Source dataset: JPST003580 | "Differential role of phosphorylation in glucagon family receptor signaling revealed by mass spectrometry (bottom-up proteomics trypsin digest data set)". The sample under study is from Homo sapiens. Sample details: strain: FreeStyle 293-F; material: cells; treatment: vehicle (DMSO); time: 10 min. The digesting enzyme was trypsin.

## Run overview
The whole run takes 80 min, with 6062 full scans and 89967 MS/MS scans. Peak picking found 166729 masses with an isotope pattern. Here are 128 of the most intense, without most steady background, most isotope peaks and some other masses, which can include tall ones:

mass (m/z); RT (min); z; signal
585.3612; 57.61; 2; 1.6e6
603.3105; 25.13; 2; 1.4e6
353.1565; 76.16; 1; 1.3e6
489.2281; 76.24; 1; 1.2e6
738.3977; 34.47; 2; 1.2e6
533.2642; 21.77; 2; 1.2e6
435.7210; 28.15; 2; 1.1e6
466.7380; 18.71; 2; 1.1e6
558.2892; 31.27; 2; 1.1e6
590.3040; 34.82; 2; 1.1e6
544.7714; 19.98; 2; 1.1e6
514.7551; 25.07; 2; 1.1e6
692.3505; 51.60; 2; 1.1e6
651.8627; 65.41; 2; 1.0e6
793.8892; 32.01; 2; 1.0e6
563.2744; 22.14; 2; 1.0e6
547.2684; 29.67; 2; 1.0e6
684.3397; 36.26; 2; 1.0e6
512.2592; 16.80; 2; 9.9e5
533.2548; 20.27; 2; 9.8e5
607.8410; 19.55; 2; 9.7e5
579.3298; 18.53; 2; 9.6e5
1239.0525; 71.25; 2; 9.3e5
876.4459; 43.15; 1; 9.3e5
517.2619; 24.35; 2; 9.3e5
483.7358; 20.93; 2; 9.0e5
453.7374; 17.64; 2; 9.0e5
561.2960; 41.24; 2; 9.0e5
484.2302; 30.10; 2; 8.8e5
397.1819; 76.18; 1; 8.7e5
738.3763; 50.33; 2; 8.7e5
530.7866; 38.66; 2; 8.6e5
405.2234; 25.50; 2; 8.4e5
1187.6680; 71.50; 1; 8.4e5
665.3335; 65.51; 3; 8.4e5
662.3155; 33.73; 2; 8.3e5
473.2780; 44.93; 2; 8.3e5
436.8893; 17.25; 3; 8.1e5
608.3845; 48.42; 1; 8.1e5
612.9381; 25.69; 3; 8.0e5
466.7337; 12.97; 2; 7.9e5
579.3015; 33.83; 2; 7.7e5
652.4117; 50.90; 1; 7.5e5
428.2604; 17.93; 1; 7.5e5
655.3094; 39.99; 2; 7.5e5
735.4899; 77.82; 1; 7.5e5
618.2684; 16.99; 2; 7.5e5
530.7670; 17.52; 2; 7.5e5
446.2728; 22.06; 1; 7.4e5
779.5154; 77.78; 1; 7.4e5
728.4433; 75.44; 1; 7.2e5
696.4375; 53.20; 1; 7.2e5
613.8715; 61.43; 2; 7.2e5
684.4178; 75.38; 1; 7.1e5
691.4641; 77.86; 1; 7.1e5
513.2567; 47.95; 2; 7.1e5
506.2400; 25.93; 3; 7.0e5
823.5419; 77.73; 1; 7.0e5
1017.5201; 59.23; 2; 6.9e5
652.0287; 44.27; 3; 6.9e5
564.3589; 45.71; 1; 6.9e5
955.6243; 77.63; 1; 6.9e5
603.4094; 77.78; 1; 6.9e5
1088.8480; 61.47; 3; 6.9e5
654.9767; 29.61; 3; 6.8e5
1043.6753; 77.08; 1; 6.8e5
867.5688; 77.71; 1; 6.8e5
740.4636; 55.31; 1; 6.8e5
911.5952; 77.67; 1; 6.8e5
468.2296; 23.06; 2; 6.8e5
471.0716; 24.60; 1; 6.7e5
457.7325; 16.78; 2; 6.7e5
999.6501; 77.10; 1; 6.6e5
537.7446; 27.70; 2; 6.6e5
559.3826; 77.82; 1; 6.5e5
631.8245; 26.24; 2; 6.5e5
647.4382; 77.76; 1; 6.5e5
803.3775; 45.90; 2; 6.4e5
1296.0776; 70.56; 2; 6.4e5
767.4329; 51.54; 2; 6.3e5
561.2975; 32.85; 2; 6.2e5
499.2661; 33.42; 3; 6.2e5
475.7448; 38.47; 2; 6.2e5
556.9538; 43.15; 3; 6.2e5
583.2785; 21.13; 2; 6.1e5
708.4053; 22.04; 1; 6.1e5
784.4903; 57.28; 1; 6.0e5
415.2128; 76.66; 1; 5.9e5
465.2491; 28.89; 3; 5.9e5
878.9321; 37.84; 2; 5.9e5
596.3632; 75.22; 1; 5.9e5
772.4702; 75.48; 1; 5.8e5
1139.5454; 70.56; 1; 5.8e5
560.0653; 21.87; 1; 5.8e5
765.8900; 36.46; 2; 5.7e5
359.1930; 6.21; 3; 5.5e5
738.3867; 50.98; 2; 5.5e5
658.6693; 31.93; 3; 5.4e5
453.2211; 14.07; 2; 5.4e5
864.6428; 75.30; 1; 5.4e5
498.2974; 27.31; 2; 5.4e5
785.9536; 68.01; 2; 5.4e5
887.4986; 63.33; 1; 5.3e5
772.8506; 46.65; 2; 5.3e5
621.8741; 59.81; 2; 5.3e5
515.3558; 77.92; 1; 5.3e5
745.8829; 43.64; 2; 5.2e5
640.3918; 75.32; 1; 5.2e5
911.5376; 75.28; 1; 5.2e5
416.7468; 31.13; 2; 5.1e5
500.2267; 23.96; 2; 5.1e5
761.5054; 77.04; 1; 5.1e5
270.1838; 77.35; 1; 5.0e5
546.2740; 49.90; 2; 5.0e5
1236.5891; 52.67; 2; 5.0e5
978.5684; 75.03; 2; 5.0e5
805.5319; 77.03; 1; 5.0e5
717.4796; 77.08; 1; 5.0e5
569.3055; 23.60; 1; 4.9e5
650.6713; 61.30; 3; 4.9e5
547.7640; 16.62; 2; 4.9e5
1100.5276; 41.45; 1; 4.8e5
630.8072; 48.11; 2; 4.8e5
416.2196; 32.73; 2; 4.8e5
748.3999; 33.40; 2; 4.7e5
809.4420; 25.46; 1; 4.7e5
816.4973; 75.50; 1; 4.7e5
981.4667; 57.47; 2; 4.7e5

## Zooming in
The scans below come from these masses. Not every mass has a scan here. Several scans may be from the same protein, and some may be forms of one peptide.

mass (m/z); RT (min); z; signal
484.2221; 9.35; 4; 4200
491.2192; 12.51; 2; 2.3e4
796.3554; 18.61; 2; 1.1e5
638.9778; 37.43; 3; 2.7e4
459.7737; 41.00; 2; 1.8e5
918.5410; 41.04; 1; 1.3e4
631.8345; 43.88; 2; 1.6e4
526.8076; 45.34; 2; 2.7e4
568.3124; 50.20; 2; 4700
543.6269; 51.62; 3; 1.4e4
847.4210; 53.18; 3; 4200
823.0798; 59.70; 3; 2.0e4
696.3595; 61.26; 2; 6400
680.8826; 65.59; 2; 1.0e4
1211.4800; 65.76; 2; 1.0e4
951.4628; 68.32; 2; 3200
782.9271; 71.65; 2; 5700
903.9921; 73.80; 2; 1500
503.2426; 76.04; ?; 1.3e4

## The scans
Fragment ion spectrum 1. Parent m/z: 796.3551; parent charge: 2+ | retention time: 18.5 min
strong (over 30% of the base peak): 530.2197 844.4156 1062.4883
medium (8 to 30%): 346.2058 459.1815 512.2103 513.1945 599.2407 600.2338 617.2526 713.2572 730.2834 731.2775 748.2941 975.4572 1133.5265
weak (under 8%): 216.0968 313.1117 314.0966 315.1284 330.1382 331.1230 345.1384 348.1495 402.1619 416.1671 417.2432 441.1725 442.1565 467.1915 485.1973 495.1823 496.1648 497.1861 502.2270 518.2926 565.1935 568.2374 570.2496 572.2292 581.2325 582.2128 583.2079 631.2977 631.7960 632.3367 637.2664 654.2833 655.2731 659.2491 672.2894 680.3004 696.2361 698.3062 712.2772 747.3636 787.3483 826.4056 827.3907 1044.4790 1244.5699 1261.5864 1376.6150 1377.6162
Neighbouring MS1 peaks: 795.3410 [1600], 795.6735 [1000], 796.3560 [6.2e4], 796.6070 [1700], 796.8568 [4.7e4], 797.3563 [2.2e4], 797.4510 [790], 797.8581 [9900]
Fragment annotation: 844.4156 -> y8, 1062.4883 -> y10, 530.2197 -> b5, 975.4572 -> y9, 1133.5265 -> y11, 730.2834 -> b7-H2O, 459.1815 -> b4, 617.2526 -> b6, 748.2941 -> b7, 599.2407 -> b6-H2O, 513.1945 -> b5-NH3, 346.2058 -> y3, 512.2103 -> b5-H2O, 787.3483 -> precursor-H2O^2, 1261.5864 -> y12, 518.2926 -> y5, 331.1230 -> b3, 632.3367 -> y6, 1377.6162 -> y13 13C, 417.2432 -> y4, 442.1565 -> b4-NH3, 1376.6150 -> y13, 315.1284 -> int(DQA), 570.2496 -> int(PDNTAA), 827.3907 -> y8-NH3, 502.2270 -> a5, 216.0968 -> b2, 747.3636 -> y7, 631.7960 -> y12^2 13C, 826.4056 -> y8-H2O, 345.1384 -> int(TDQ), 1244.5699 -> y12-NH3, 680.3004 -> y13-NH3^2, 441.1725 -> b4-H2O, 402.1619 -> int(DQAS), 631.2977 -> y12^2, 314.0966 -> b3-NH3, 313.1117 -> b3-H2O, 1044.4790 -> y10-H2O
Best match: NTDQASMPDNTAAQK
Estimated confidence: 0.99
From: Myosin-9 (MYH9, P35579) (or a close relative)

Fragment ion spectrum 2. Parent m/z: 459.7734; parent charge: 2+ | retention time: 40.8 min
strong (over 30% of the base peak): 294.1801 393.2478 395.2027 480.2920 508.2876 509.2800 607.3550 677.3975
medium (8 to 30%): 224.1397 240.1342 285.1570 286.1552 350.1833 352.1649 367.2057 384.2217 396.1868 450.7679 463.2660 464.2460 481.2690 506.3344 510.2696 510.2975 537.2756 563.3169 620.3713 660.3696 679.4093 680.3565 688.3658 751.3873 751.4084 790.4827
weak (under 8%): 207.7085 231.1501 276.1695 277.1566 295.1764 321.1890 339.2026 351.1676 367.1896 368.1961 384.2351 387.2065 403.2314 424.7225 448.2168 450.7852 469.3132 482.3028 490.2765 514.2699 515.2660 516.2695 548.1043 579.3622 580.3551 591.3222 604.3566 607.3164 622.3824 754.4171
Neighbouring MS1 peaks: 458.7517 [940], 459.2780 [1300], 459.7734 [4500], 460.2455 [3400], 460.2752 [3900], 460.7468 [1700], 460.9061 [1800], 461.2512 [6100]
Fragment annotation: 508.2876 -> b5-H2O, 677.3975 -> y6, 294.1801 -> y2, 607.3550 -> b6-H2O, 395.2027 -> b4-H2O, 393.2478 -> y3, 450.7679 -> precursor-H2O^2, 660.3696 -> y6-NH3, 384.2217 -> int(GNIV), 506.3344 -> y4, 285.1570 -> int(LGN), 620.3713 -> y5, 396.1868 -> b4-NH3, 224.1397 -> b2-H2O, 790.4827 -> y7, 339.2026 -> y6^2, 277.1566 -> y2-NH3, 754.4171 -> b7-H2O, 276.1695 -> y2-H2O
Best match: QLGNIVFK
Estimated confidence: 0.99
From: Myosin-9 (MYH9, P35579) (or a close relative)

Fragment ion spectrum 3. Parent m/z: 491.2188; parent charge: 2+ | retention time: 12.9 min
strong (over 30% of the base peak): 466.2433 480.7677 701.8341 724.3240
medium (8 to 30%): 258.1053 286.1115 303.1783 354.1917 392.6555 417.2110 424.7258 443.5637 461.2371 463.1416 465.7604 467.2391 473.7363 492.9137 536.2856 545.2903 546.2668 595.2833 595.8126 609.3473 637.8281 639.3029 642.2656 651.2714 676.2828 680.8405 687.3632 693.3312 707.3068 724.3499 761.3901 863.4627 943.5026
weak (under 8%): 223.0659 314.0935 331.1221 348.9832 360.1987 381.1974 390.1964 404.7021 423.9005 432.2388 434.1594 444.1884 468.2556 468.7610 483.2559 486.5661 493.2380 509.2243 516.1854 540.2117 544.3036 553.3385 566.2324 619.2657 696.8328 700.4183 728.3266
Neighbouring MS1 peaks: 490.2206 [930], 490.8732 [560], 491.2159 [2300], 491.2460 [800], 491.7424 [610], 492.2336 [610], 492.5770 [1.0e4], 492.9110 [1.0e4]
Fragment annotation: 724.3240 -> y5, 466.2433 -> y3, 595.2833 -> y4, 303.1783 -> y2, 707.3068 -> y5-NH3, 258.1053 -> b2, 516.1854 -> b4
Best match: EQEEYQR
Estimated confidence: 0.90
From: Myosin-9 (MYH9, P35579) (or a close relative)

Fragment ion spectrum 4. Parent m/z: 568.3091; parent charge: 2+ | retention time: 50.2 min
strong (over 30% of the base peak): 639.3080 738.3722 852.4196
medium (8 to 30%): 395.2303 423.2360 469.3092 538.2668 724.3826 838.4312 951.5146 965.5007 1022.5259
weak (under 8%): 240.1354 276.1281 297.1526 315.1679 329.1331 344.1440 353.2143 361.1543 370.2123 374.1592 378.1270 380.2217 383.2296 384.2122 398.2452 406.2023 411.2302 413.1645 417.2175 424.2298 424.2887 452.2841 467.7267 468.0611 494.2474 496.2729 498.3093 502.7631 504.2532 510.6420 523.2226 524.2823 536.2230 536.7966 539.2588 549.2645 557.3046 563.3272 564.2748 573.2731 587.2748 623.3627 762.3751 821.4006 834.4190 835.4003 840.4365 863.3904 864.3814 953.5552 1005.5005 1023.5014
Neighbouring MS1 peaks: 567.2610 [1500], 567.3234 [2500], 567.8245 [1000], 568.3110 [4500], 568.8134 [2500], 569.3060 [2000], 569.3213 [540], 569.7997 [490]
Fragment annotation: 639.3080 -> y5, 852.4196 -> y7, 738.3722 -> y6, 1022.5259 -> y9, 423.2360 -> y3, 538.2668 -> y4, 965.5007 -> y8, 835.4003 -> y7-NH3, 406.2023 -> y3-NH3, 1005.5005 -> y9-NH3, 502.7631 -> y9-H2O^2, 380.2217 -> b4-H2O, 834.4190 -> y7-H2O, 315.1679 -> int(NVT), 398.2452 -> b4
Best match: LGINVTDFTR
Estimated confidence: 0.99
From: Myosin-9 (MYH9, P35579)

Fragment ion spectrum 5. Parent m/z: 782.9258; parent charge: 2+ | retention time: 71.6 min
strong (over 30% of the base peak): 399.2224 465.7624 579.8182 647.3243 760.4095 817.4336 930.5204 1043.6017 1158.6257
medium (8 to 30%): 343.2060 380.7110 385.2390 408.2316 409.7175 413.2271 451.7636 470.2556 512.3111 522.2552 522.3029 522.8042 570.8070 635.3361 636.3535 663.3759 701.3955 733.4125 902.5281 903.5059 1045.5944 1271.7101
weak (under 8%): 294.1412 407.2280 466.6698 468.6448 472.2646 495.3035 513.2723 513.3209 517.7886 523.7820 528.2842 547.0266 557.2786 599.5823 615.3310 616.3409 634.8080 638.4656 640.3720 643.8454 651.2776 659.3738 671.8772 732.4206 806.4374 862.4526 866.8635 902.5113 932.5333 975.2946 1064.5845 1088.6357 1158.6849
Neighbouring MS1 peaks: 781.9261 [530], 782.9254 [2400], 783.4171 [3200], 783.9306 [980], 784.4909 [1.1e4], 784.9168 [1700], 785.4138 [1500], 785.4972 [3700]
Fragment annotation: 1158.6257 -> b11, 760.4095 -> b7, 817.4336 -> b8, 930.5204 -> b9, 579.8182 -> b11^2, 1043.6017 -> b10, 465.7624 -> b9^2, 399.2224 -> int(GILD), 647.3243 -> b6, 1271.7101 -> b12, 636.3535 -> b12^2, 413.2271 -> b4, 380.7110 -> b7^2, 522.3029 -> b10^2, 635.3361 -> y6, 570.8070 -> b11-H2O^2, 522.2552 -> y5, 407.2280 -> y4, 671.8772 -> b13^2, 294.1412 -> y3
Best match: RQGASFIGILDIAGF
Estimated confidence: 0.50
Runners-up: RQGASFLGILDIAGF (confidence 0.50)
Mass alone cannot separate the I and L versions.
From: Myosin-9 (MYH9, P35579) (or a close relative)

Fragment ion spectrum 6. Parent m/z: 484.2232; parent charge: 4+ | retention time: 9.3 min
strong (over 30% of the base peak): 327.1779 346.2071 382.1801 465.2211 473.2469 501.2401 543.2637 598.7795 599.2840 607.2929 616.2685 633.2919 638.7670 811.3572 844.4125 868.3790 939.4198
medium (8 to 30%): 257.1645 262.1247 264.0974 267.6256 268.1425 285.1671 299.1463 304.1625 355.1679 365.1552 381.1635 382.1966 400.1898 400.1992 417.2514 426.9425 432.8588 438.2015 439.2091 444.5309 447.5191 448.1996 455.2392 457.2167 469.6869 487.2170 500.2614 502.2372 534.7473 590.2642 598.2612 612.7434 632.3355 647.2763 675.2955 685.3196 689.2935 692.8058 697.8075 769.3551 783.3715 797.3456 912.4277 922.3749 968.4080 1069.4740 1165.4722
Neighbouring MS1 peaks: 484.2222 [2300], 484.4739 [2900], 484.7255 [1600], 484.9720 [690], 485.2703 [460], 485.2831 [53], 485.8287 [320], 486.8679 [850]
Fragment annotation: none made
Best match: unassigned

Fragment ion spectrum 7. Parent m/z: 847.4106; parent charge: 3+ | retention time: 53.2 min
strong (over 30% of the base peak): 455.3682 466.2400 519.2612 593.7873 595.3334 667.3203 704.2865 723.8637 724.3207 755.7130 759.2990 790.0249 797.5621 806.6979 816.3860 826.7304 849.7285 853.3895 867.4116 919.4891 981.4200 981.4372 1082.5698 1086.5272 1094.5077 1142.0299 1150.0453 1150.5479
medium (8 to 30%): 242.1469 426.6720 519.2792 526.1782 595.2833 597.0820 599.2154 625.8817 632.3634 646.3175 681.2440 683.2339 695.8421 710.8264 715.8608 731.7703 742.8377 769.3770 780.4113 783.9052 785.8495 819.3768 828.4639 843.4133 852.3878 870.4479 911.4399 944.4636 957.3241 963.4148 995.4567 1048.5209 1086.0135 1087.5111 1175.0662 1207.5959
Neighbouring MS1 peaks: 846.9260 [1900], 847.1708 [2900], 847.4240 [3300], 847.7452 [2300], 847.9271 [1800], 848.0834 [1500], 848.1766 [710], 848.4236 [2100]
Relative to scan 3, the neutral mass is about 1558.79 Da heavier. Recurring here: that scan's y3, y4 and y5.
Fragment annotation: 1150.5479 -> y17^2 13C, 723.8637 -> b11^2, 724.3207 -> y5, 1094.5077 -> y8, 667.3203 -> b10^2, 1150.0453 -> y17^2, 593.7873 -> b9^2, 981.4200 -> y7, 466.2400 -> y3, 852.3878 -> y6, 1207.5959 -> y9, 242.1469 -> b2, 742.8377 -> y11-NH3^2, 595.2833 -> y4, 963.4148 -> y7-H2O, 1086.0135 -> y16^2, 780.4113 -> b12^2
Best match: LQQLFNH(cam)TM(ox)FILEQEEYQR
Estimated confidence: 0.70
From: Myosin-9 (MYH9, P35579) (or a close relative), if the peptide is right

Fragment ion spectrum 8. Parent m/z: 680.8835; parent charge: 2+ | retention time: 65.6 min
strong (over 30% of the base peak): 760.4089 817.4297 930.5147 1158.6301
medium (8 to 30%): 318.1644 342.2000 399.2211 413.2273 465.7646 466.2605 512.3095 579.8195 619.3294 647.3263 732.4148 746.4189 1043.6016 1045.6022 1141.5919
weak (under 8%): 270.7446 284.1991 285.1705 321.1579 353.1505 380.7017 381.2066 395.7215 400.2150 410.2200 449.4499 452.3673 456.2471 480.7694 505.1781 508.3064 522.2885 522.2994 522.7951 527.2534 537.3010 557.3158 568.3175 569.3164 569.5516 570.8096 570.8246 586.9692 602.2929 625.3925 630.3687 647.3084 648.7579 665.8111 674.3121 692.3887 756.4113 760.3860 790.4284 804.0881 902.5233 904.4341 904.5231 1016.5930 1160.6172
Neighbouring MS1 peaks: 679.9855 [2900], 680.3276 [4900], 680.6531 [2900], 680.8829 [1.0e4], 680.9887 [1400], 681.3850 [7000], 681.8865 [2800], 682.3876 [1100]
Fragment annotation: 1158.6301 -> b11, 817.4297 -> b8, 760.4089 -> b7, 930.5147 -> b9, 399.2211 -> int(GILD), 1043.6016 -> b10, 647.3263 -> b6, 465.7646 -> b9^2, 732.4148 -> a7, 579.8195 -> b11^2, 413.2273 -> b4, 1141.5919 -> b11-NH3, 619.3294 -> a6, 342.2000 -> int(ILD), 318.1644 -> y3, 380.7017 -> b7^2, 284.1991 -> int(IGI), 522.2994 -> b10^2, 570.8096 -> b11-H2O^2, 400.2150 -> b8-H2O^2, 285.1705 -> b2, 902.5233 -> a9
Best match: RQGASFIGILDIA
Estimated confidence: 0.50
Runners-up: RQGASFLGILDIA (confidence 0.50)
Mass alone cannot separate the I and L versions.
From: Myosin-9 (MYH9, P35579) (or a close relative)

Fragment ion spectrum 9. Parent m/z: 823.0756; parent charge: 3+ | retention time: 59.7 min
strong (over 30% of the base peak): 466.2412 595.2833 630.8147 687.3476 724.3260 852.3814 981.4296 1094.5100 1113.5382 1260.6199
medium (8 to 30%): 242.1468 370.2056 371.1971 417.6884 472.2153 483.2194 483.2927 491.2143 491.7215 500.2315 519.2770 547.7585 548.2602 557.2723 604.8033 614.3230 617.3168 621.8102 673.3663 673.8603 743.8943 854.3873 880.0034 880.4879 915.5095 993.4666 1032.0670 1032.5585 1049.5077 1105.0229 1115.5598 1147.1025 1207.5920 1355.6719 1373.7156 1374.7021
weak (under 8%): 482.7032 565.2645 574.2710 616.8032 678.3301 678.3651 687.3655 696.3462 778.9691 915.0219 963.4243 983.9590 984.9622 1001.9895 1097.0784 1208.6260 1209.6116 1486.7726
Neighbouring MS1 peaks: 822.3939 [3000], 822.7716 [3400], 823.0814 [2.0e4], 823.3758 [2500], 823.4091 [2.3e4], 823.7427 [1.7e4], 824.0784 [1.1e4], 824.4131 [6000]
Compared with scan 3, this peptide measures about 1485.78 Da heavier. Recurring here: scan 3's y3, y4 and y5.
Fragment annotation: 981.4296 -> y7, 724.3260 -> y5, 852.3814 -> y6, 1094.5100 -> y8, 595.2833 -> y4, 630.8147 -> b10^2, 1113.5382 -> b9, 1260.6199 -> b10, 687.3476 -> b11^2, 466.2412 -> y3, 1373.7156 -> b11, 1105.0229 -> y17-NH3^2, 557.2723 -> b9^2, 743.8943 -> b12^2, 1207.5920 -> y9, 370.2056 -> b3, 417.6884 -> y6-H2O^2, 491.2143 -> y7^2, 548.2602 -> y8^2 13C, 547.7585 -> y8^2, 242.1468 -> b2, 1049.5077 -> y16^2, 621.8102 -> b10-H2O^2, 483.2927 -> b4, 1355.6719 -> b11-H2O, 500.2315 -> int(LEQE), 1486.7726 -> b12, 482.7032 -> y7-NH3^2, 983.9590 -> y15-H2O^2, 963.4243 -> y7-H2O
Best match: LQQLFNHTMFILEQEEYQR
Estimated confidence: 0.99
From: Myosin-9 (MYH9, P35579) (or a close relative)

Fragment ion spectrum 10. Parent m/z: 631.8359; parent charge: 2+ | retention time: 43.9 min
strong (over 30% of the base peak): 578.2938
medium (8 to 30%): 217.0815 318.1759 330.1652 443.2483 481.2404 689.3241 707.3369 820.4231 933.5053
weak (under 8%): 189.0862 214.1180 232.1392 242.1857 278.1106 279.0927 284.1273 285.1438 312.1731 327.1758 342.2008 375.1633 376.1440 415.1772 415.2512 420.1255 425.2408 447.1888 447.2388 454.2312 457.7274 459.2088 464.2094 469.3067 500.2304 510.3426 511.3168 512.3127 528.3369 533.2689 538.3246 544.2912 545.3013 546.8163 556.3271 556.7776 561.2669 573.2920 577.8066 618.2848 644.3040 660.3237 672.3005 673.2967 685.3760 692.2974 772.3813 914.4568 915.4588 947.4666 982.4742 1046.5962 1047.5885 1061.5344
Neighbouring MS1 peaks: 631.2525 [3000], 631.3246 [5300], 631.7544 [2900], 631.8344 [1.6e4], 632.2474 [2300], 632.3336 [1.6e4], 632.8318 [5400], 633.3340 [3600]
Fragment annotation: none made
Best match: no reliable match

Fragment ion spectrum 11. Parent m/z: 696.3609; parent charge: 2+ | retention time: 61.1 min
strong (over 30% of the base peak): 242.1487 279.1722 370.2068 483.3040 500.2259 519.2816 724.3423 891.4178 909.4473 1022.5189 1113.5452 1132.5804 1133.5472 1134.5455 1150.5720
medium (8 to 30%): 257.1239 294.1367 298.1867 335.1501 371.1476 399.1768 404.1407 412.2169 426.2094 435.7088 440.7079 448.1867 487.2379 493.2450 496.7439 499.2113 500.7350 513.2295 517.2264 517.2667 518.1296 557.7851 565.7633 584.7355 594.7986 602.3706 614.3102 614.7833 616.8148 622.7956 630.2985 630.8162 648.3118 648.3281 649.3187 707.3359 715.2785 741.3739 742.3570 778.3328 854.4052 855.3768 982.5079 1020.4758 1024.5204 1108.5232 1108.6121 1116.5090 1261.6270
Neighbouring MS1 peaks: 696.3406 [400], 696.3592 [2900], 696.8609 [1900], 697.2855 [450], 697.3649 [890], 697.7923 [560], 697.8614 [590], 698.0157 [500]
Relative to scan 9, the neutral mass is about 1075.50 Da lighter. Shared peaks include that scan's b2, b3, b9 and b10^2.
Fragment annotation: 242.1487 -> b2, 279.1722 -> y2, 370.2068 -> b3, 1150.5720 -> y9, 1113.5452 -> b9, 1134.5455 -> y9-NH3 13C, 500.2259 -> int(FNHT), 1022.5189 -> y8, 1133.5472 -> y9-NH3, 891.4178 -> y7-H2O, 1132.5804 -> y9-H2O, 982.5079 -> b8, 630.2985 -> y5-H2O, 399.1768 -> int(FNH), 648.3118 -> y5, 630.8162 -> b10^2, 493.2450 -> y4-H2O
Best match: LQQLFNHTMFI
Estimated confidence: 0.99
From: Myosin-9 (MYH9, P35579) (or a close relative)

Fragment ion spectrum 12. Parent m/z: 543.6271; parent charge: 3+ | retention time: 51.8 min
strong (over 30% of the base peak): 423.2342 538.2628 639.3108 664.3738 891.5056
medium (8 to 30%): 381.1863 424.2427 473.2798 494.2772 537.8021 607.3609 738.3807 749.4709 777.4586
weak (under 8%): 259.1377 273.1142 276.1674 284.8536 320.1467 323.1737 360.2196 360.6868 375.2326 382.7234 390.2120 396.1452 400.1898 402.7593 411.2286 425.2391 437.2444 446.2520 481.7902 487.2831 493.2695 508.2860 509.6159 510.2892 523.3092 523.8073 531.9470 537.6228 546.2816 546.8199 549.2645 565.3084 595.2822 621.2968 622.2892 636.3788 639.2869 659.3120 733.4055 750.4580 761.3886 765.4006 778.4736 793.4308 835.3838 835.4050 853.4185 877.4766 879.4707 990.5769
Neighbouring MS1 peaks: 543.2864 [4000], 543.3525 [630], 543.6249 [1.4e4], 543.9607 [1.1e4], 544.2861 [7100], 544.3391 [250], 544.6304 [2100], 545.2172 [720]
Fragment annotation: 639.3108 -> y5, 538.2628 -> y4, 664.3738 -> b6, 891.5056 -> b8, 423.2342 -> y3, 777.4586 -> b7, 738.3807 -> y6, 607.3609 -> b5, 494.2772 -> b4, 381.1863 -> b3, 749.4709 -> a7, 537.8021 -> b10-NH3^2, 835.4050 -> y7-NH3, 990.5769 -> b9, 621.2968 -> y5-H2O, 437.2444 -> b8-H2O^2, 446.2520 -> b8^2, 487.2831 -> b9-NH3^2, 622.2892 -> y5-NH3, 360.6868 -> y6-H2O^2, 259.1377 -> y2-NH3, 537.6228 -> precursor-H2O^3, 276.1674 -> y2
Best match: (cam)-VSHLLGINVTDFTR
Estimated confidence: 0.40
Runners-up: VSH(cam)LLGINVTDFTR (confidence 0.35)
Localization is not certain.
From: Myosin-9 (MYH9, P35579), if the peptide is right

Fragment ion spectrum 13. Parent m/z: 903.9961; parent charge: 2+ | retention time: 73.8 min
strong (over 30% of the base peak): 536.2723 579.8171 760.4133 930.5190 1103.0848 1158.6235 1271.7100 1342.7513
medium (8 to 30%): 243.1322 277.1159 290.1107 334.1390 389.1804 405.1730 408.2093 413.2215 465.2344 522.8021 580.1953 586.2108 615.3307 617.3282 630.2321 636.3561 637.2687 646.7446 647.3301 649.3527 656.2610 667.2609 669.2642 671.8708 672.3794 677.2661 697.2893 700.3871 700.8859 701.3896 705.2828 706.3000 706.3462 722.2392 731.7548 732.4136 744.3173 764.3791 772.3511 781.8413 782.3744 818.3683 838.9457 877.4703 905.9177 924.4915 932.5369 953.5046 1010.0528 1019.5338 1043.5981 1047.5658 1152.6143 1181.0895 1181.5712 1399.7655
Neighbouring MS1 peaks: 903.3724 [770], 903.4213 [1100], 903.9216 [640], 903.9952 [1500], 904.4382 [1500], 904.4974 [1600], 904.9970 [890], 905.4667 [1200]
Fragment annotation: 760.4133 -> b7, 579.8171 -> b11^2, 930.5190 -> b9, 1158.6235 -> b11, 536.2723 -> y5, 1271.7100 -> b12, 1342.7513 -> b13, 1043.5981 -> b10, 334.1390 -> int(GFE), 277.1159 -> int(FE), 701.3896 -> b14^2 13C2, 465.2344 -> y4, 877.4703 -> y8, 764.3791 -> y7, 636.3561 -> b12^2, 732.4136 -> a7, 408.2093 -> y3, 649.3527 -> y6, 647.3301 -> b6, 700.8859 -> b14^2 13C, 700.3871 -> b14^2, 405.1730 -> int(AGFE), 1047.5658 -> y10, 1399.7655 -> b14, 243.1322 -> y2-H2O, 413.2215 -> b4, 671.8708 -> b13^2
Best match: RQGASFIGILDIAGFEI
Estimated confidence: 0.50
Runners-up: RQGASFLGILDIAGFEI (confidence 0.50)
Mass alone cannot separate the I and L versions.
From: Myosin-9 (MYH9, P35579) (or a close relative)

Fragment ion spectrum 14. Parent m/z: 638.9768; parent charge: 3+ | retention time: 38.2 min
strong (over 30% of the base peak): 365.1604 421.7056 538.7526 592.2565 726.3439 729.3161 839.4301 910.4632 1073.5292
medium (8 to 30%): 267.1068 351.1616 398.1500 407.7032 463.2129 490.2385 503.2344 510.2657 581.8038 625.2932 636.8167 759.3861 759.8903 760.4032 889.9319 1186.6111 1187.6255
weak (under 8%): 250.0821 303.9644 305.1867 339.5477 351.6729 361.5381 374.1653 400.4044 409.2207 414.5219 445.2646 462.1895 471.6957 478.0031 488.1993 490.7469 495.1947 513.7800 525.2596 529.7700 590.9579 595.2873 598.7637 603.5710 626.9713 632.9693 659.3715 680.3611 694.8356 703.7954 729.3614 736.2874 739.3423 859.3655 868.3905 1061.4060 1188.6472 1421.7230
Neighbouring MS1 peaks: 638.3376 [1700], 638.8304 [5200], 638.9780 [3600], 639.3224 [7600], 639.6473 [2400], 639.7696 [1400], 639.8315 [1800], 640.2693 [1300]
Fragment annotation: 365.1604 -> b6^2, 1073.5292 -> y9, 592.2565 -> b5, 839.4301 -> y7, 726.3439 -> y6, 729.3161 -> b6, 538.7526 -> b9^2, 910.4632 -> y8, 421.7056 -> b7^2, 503.2344 -> b8^2, 510.2657 -> y4, 759.8903 -> y13^2 13C, 1186.6111 -> y10, 759.3861 -> y13^2, 625.2932 -> y5, 267.1068 -> b2, 398.1500 -> b3, 463.2129 -> int(MPPH), 636.8167 -> b11-H2O^2, 409.2207 -> y3, 632.9693 -> precursor-H2O^3, 595.2873 -> b10^2, 495.1947 -> b4
Best match: HEMPPHIYAITDTAYR
Estimated confidence: 0.99
From: Myosin-9 (MYH9, P35579)

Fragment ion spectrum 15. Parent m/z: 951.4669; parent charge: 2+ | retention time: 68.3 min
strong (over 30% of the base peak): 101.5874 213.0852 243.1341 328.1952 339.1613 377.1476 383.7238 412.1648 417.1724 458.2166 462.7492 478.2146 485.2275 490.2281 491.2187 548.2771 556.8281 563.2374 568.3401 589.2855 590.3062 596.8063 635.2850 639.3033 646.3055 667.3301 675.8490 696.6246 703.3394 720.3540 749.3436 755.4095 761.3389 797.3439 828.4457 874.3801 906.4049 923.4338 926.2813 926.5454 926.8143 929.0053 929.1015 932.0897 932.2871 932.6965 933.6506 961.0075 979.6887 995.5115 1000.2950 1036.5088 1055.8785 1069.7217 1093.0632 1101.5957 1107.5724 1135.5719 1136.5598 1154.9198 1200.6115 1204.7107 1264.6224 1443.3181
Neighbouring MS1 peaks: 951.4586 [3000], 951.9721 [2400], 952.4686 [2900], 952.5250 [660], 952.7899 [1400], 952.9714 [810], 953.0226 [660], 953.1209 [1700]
Fragment annotation: 923.4338 -> b8, 1135.5719 -> b10, 639.3033 -> y5, 490.2281 -> b4, 906.4049 -> b8-NH3, 1036.5088 -> b9, 412.1648 -> y3, 749.3436 -> y7-H2O, 703.3394 -> b6
Best match: INFDVNGYIVGANIETY
Estimated confidence: 0.85
From: Myosin-9 (MYH9, P35579)

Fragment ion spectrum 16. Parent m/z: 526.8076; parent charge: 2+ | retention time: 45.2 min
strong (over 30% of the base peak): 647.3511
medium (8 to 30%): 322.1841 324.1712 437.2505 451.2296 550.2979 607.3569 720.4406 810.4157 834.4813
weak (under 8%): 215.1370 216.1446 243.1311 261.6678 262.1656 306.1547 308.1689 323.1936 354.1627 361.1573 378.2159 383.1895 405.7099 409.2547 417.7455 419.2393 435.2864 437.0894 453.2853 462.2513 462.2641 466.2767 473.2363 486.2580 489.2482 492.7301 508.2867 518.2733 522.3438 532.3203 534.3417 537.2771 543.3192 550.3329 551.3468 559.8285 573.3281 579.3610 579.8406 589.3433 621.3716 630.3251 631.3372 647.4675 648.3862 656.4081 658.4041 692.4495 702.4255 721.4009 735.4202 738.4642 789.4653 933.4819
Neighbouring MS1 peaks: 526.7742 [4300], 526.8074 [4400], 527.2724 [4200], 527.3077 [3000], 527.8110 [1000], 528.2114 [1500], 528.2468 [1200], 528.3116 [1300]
Fragment annotation: 607.3569 -> b6, 834.4813 -> b8, 437.2505 -> b4, 720.4406 -> b7, 417.7455 -> b8^2, 550.3329 -> b5, 692.4495 -> a7, 409.2547 -> a4, 306.1547 -> b3-H2O, 589.3433 -> b6-H2O, 486.2580 -> y5-NH3, 522.3438 -> a5, 532.3203 -> b5-H2O, 702.4255 -> b7-H2O, 419.2393 -> b4-H2O, 579.3610 -> a6
Best match: VSHLLGINVT
Estimated confidence: 0.99
From: Myosin-9 (MYH9, P35579)

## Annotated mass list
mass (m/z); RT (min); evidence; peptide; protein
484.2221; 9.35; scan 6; not assigned; -
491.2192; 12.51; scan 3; EQEEYQR; MYH9 (or a close relative)
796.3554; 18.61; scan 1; NTDQASMPDNTAAQK; MYH9 (or a close relative)
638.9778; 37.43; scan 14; HEMPPHIYAITDTAYR; MYH9
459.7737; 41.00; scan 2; QLGNIVFK; MYH9 (or a close relative)
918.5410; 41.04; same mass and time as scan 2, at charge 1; QLGNIVFK; MYH9 (or a close relative)
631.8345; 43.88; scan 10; not assigned; -
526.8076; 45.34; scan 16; VSHLLGINVT; MYH9
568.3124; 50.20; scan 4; LGINVTDFTR; MYH9
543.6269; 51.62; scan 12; (cam)-VSHLLGINVTDFTR (only a guess); MYH9, if the peptide is right
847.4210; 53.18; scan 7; LQQLFNH(cam)TM(ox)FILEQEEYQR (uncertain); MYH9 (or a close relative), if the peptide is right
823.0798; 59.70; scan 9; LQQLFNHTMFILEQEEYQR; MYH9 (or a close relative)
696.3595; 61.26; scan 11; LQQLFNHTMFI; MYH9 (or a close relative)
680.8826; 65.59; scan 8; RQGASFIGILDIA (I or L uncertain); MYH9 (or a close relative)
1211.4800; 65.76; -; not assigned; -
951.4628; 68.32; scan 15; INFDVNGYIVGANIETY; MYH9
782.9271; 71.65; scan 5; RQGASFIGILDIAGF (I or L uncertain); MYH9 (or a close relative)
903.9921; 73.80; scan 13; RQGASFIGILDIAGFEI (I or L uncertain); MYH9 (or a close relative)
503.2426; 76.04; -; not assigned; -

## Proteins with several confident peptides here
- Scans 1, 2, 3, 4, 5, 8, 9, 11, 13, 14, 15 and 16: 12 peptides of Myosin-9 (MYH9, P35579). These scans cover residues 144-159, 241-257, 348-355, 359-387, 442-458 and 476-494 of its 1960 residues. 8 of the peptides could also come from a close relative. Scans 7 and 12 may belong here too.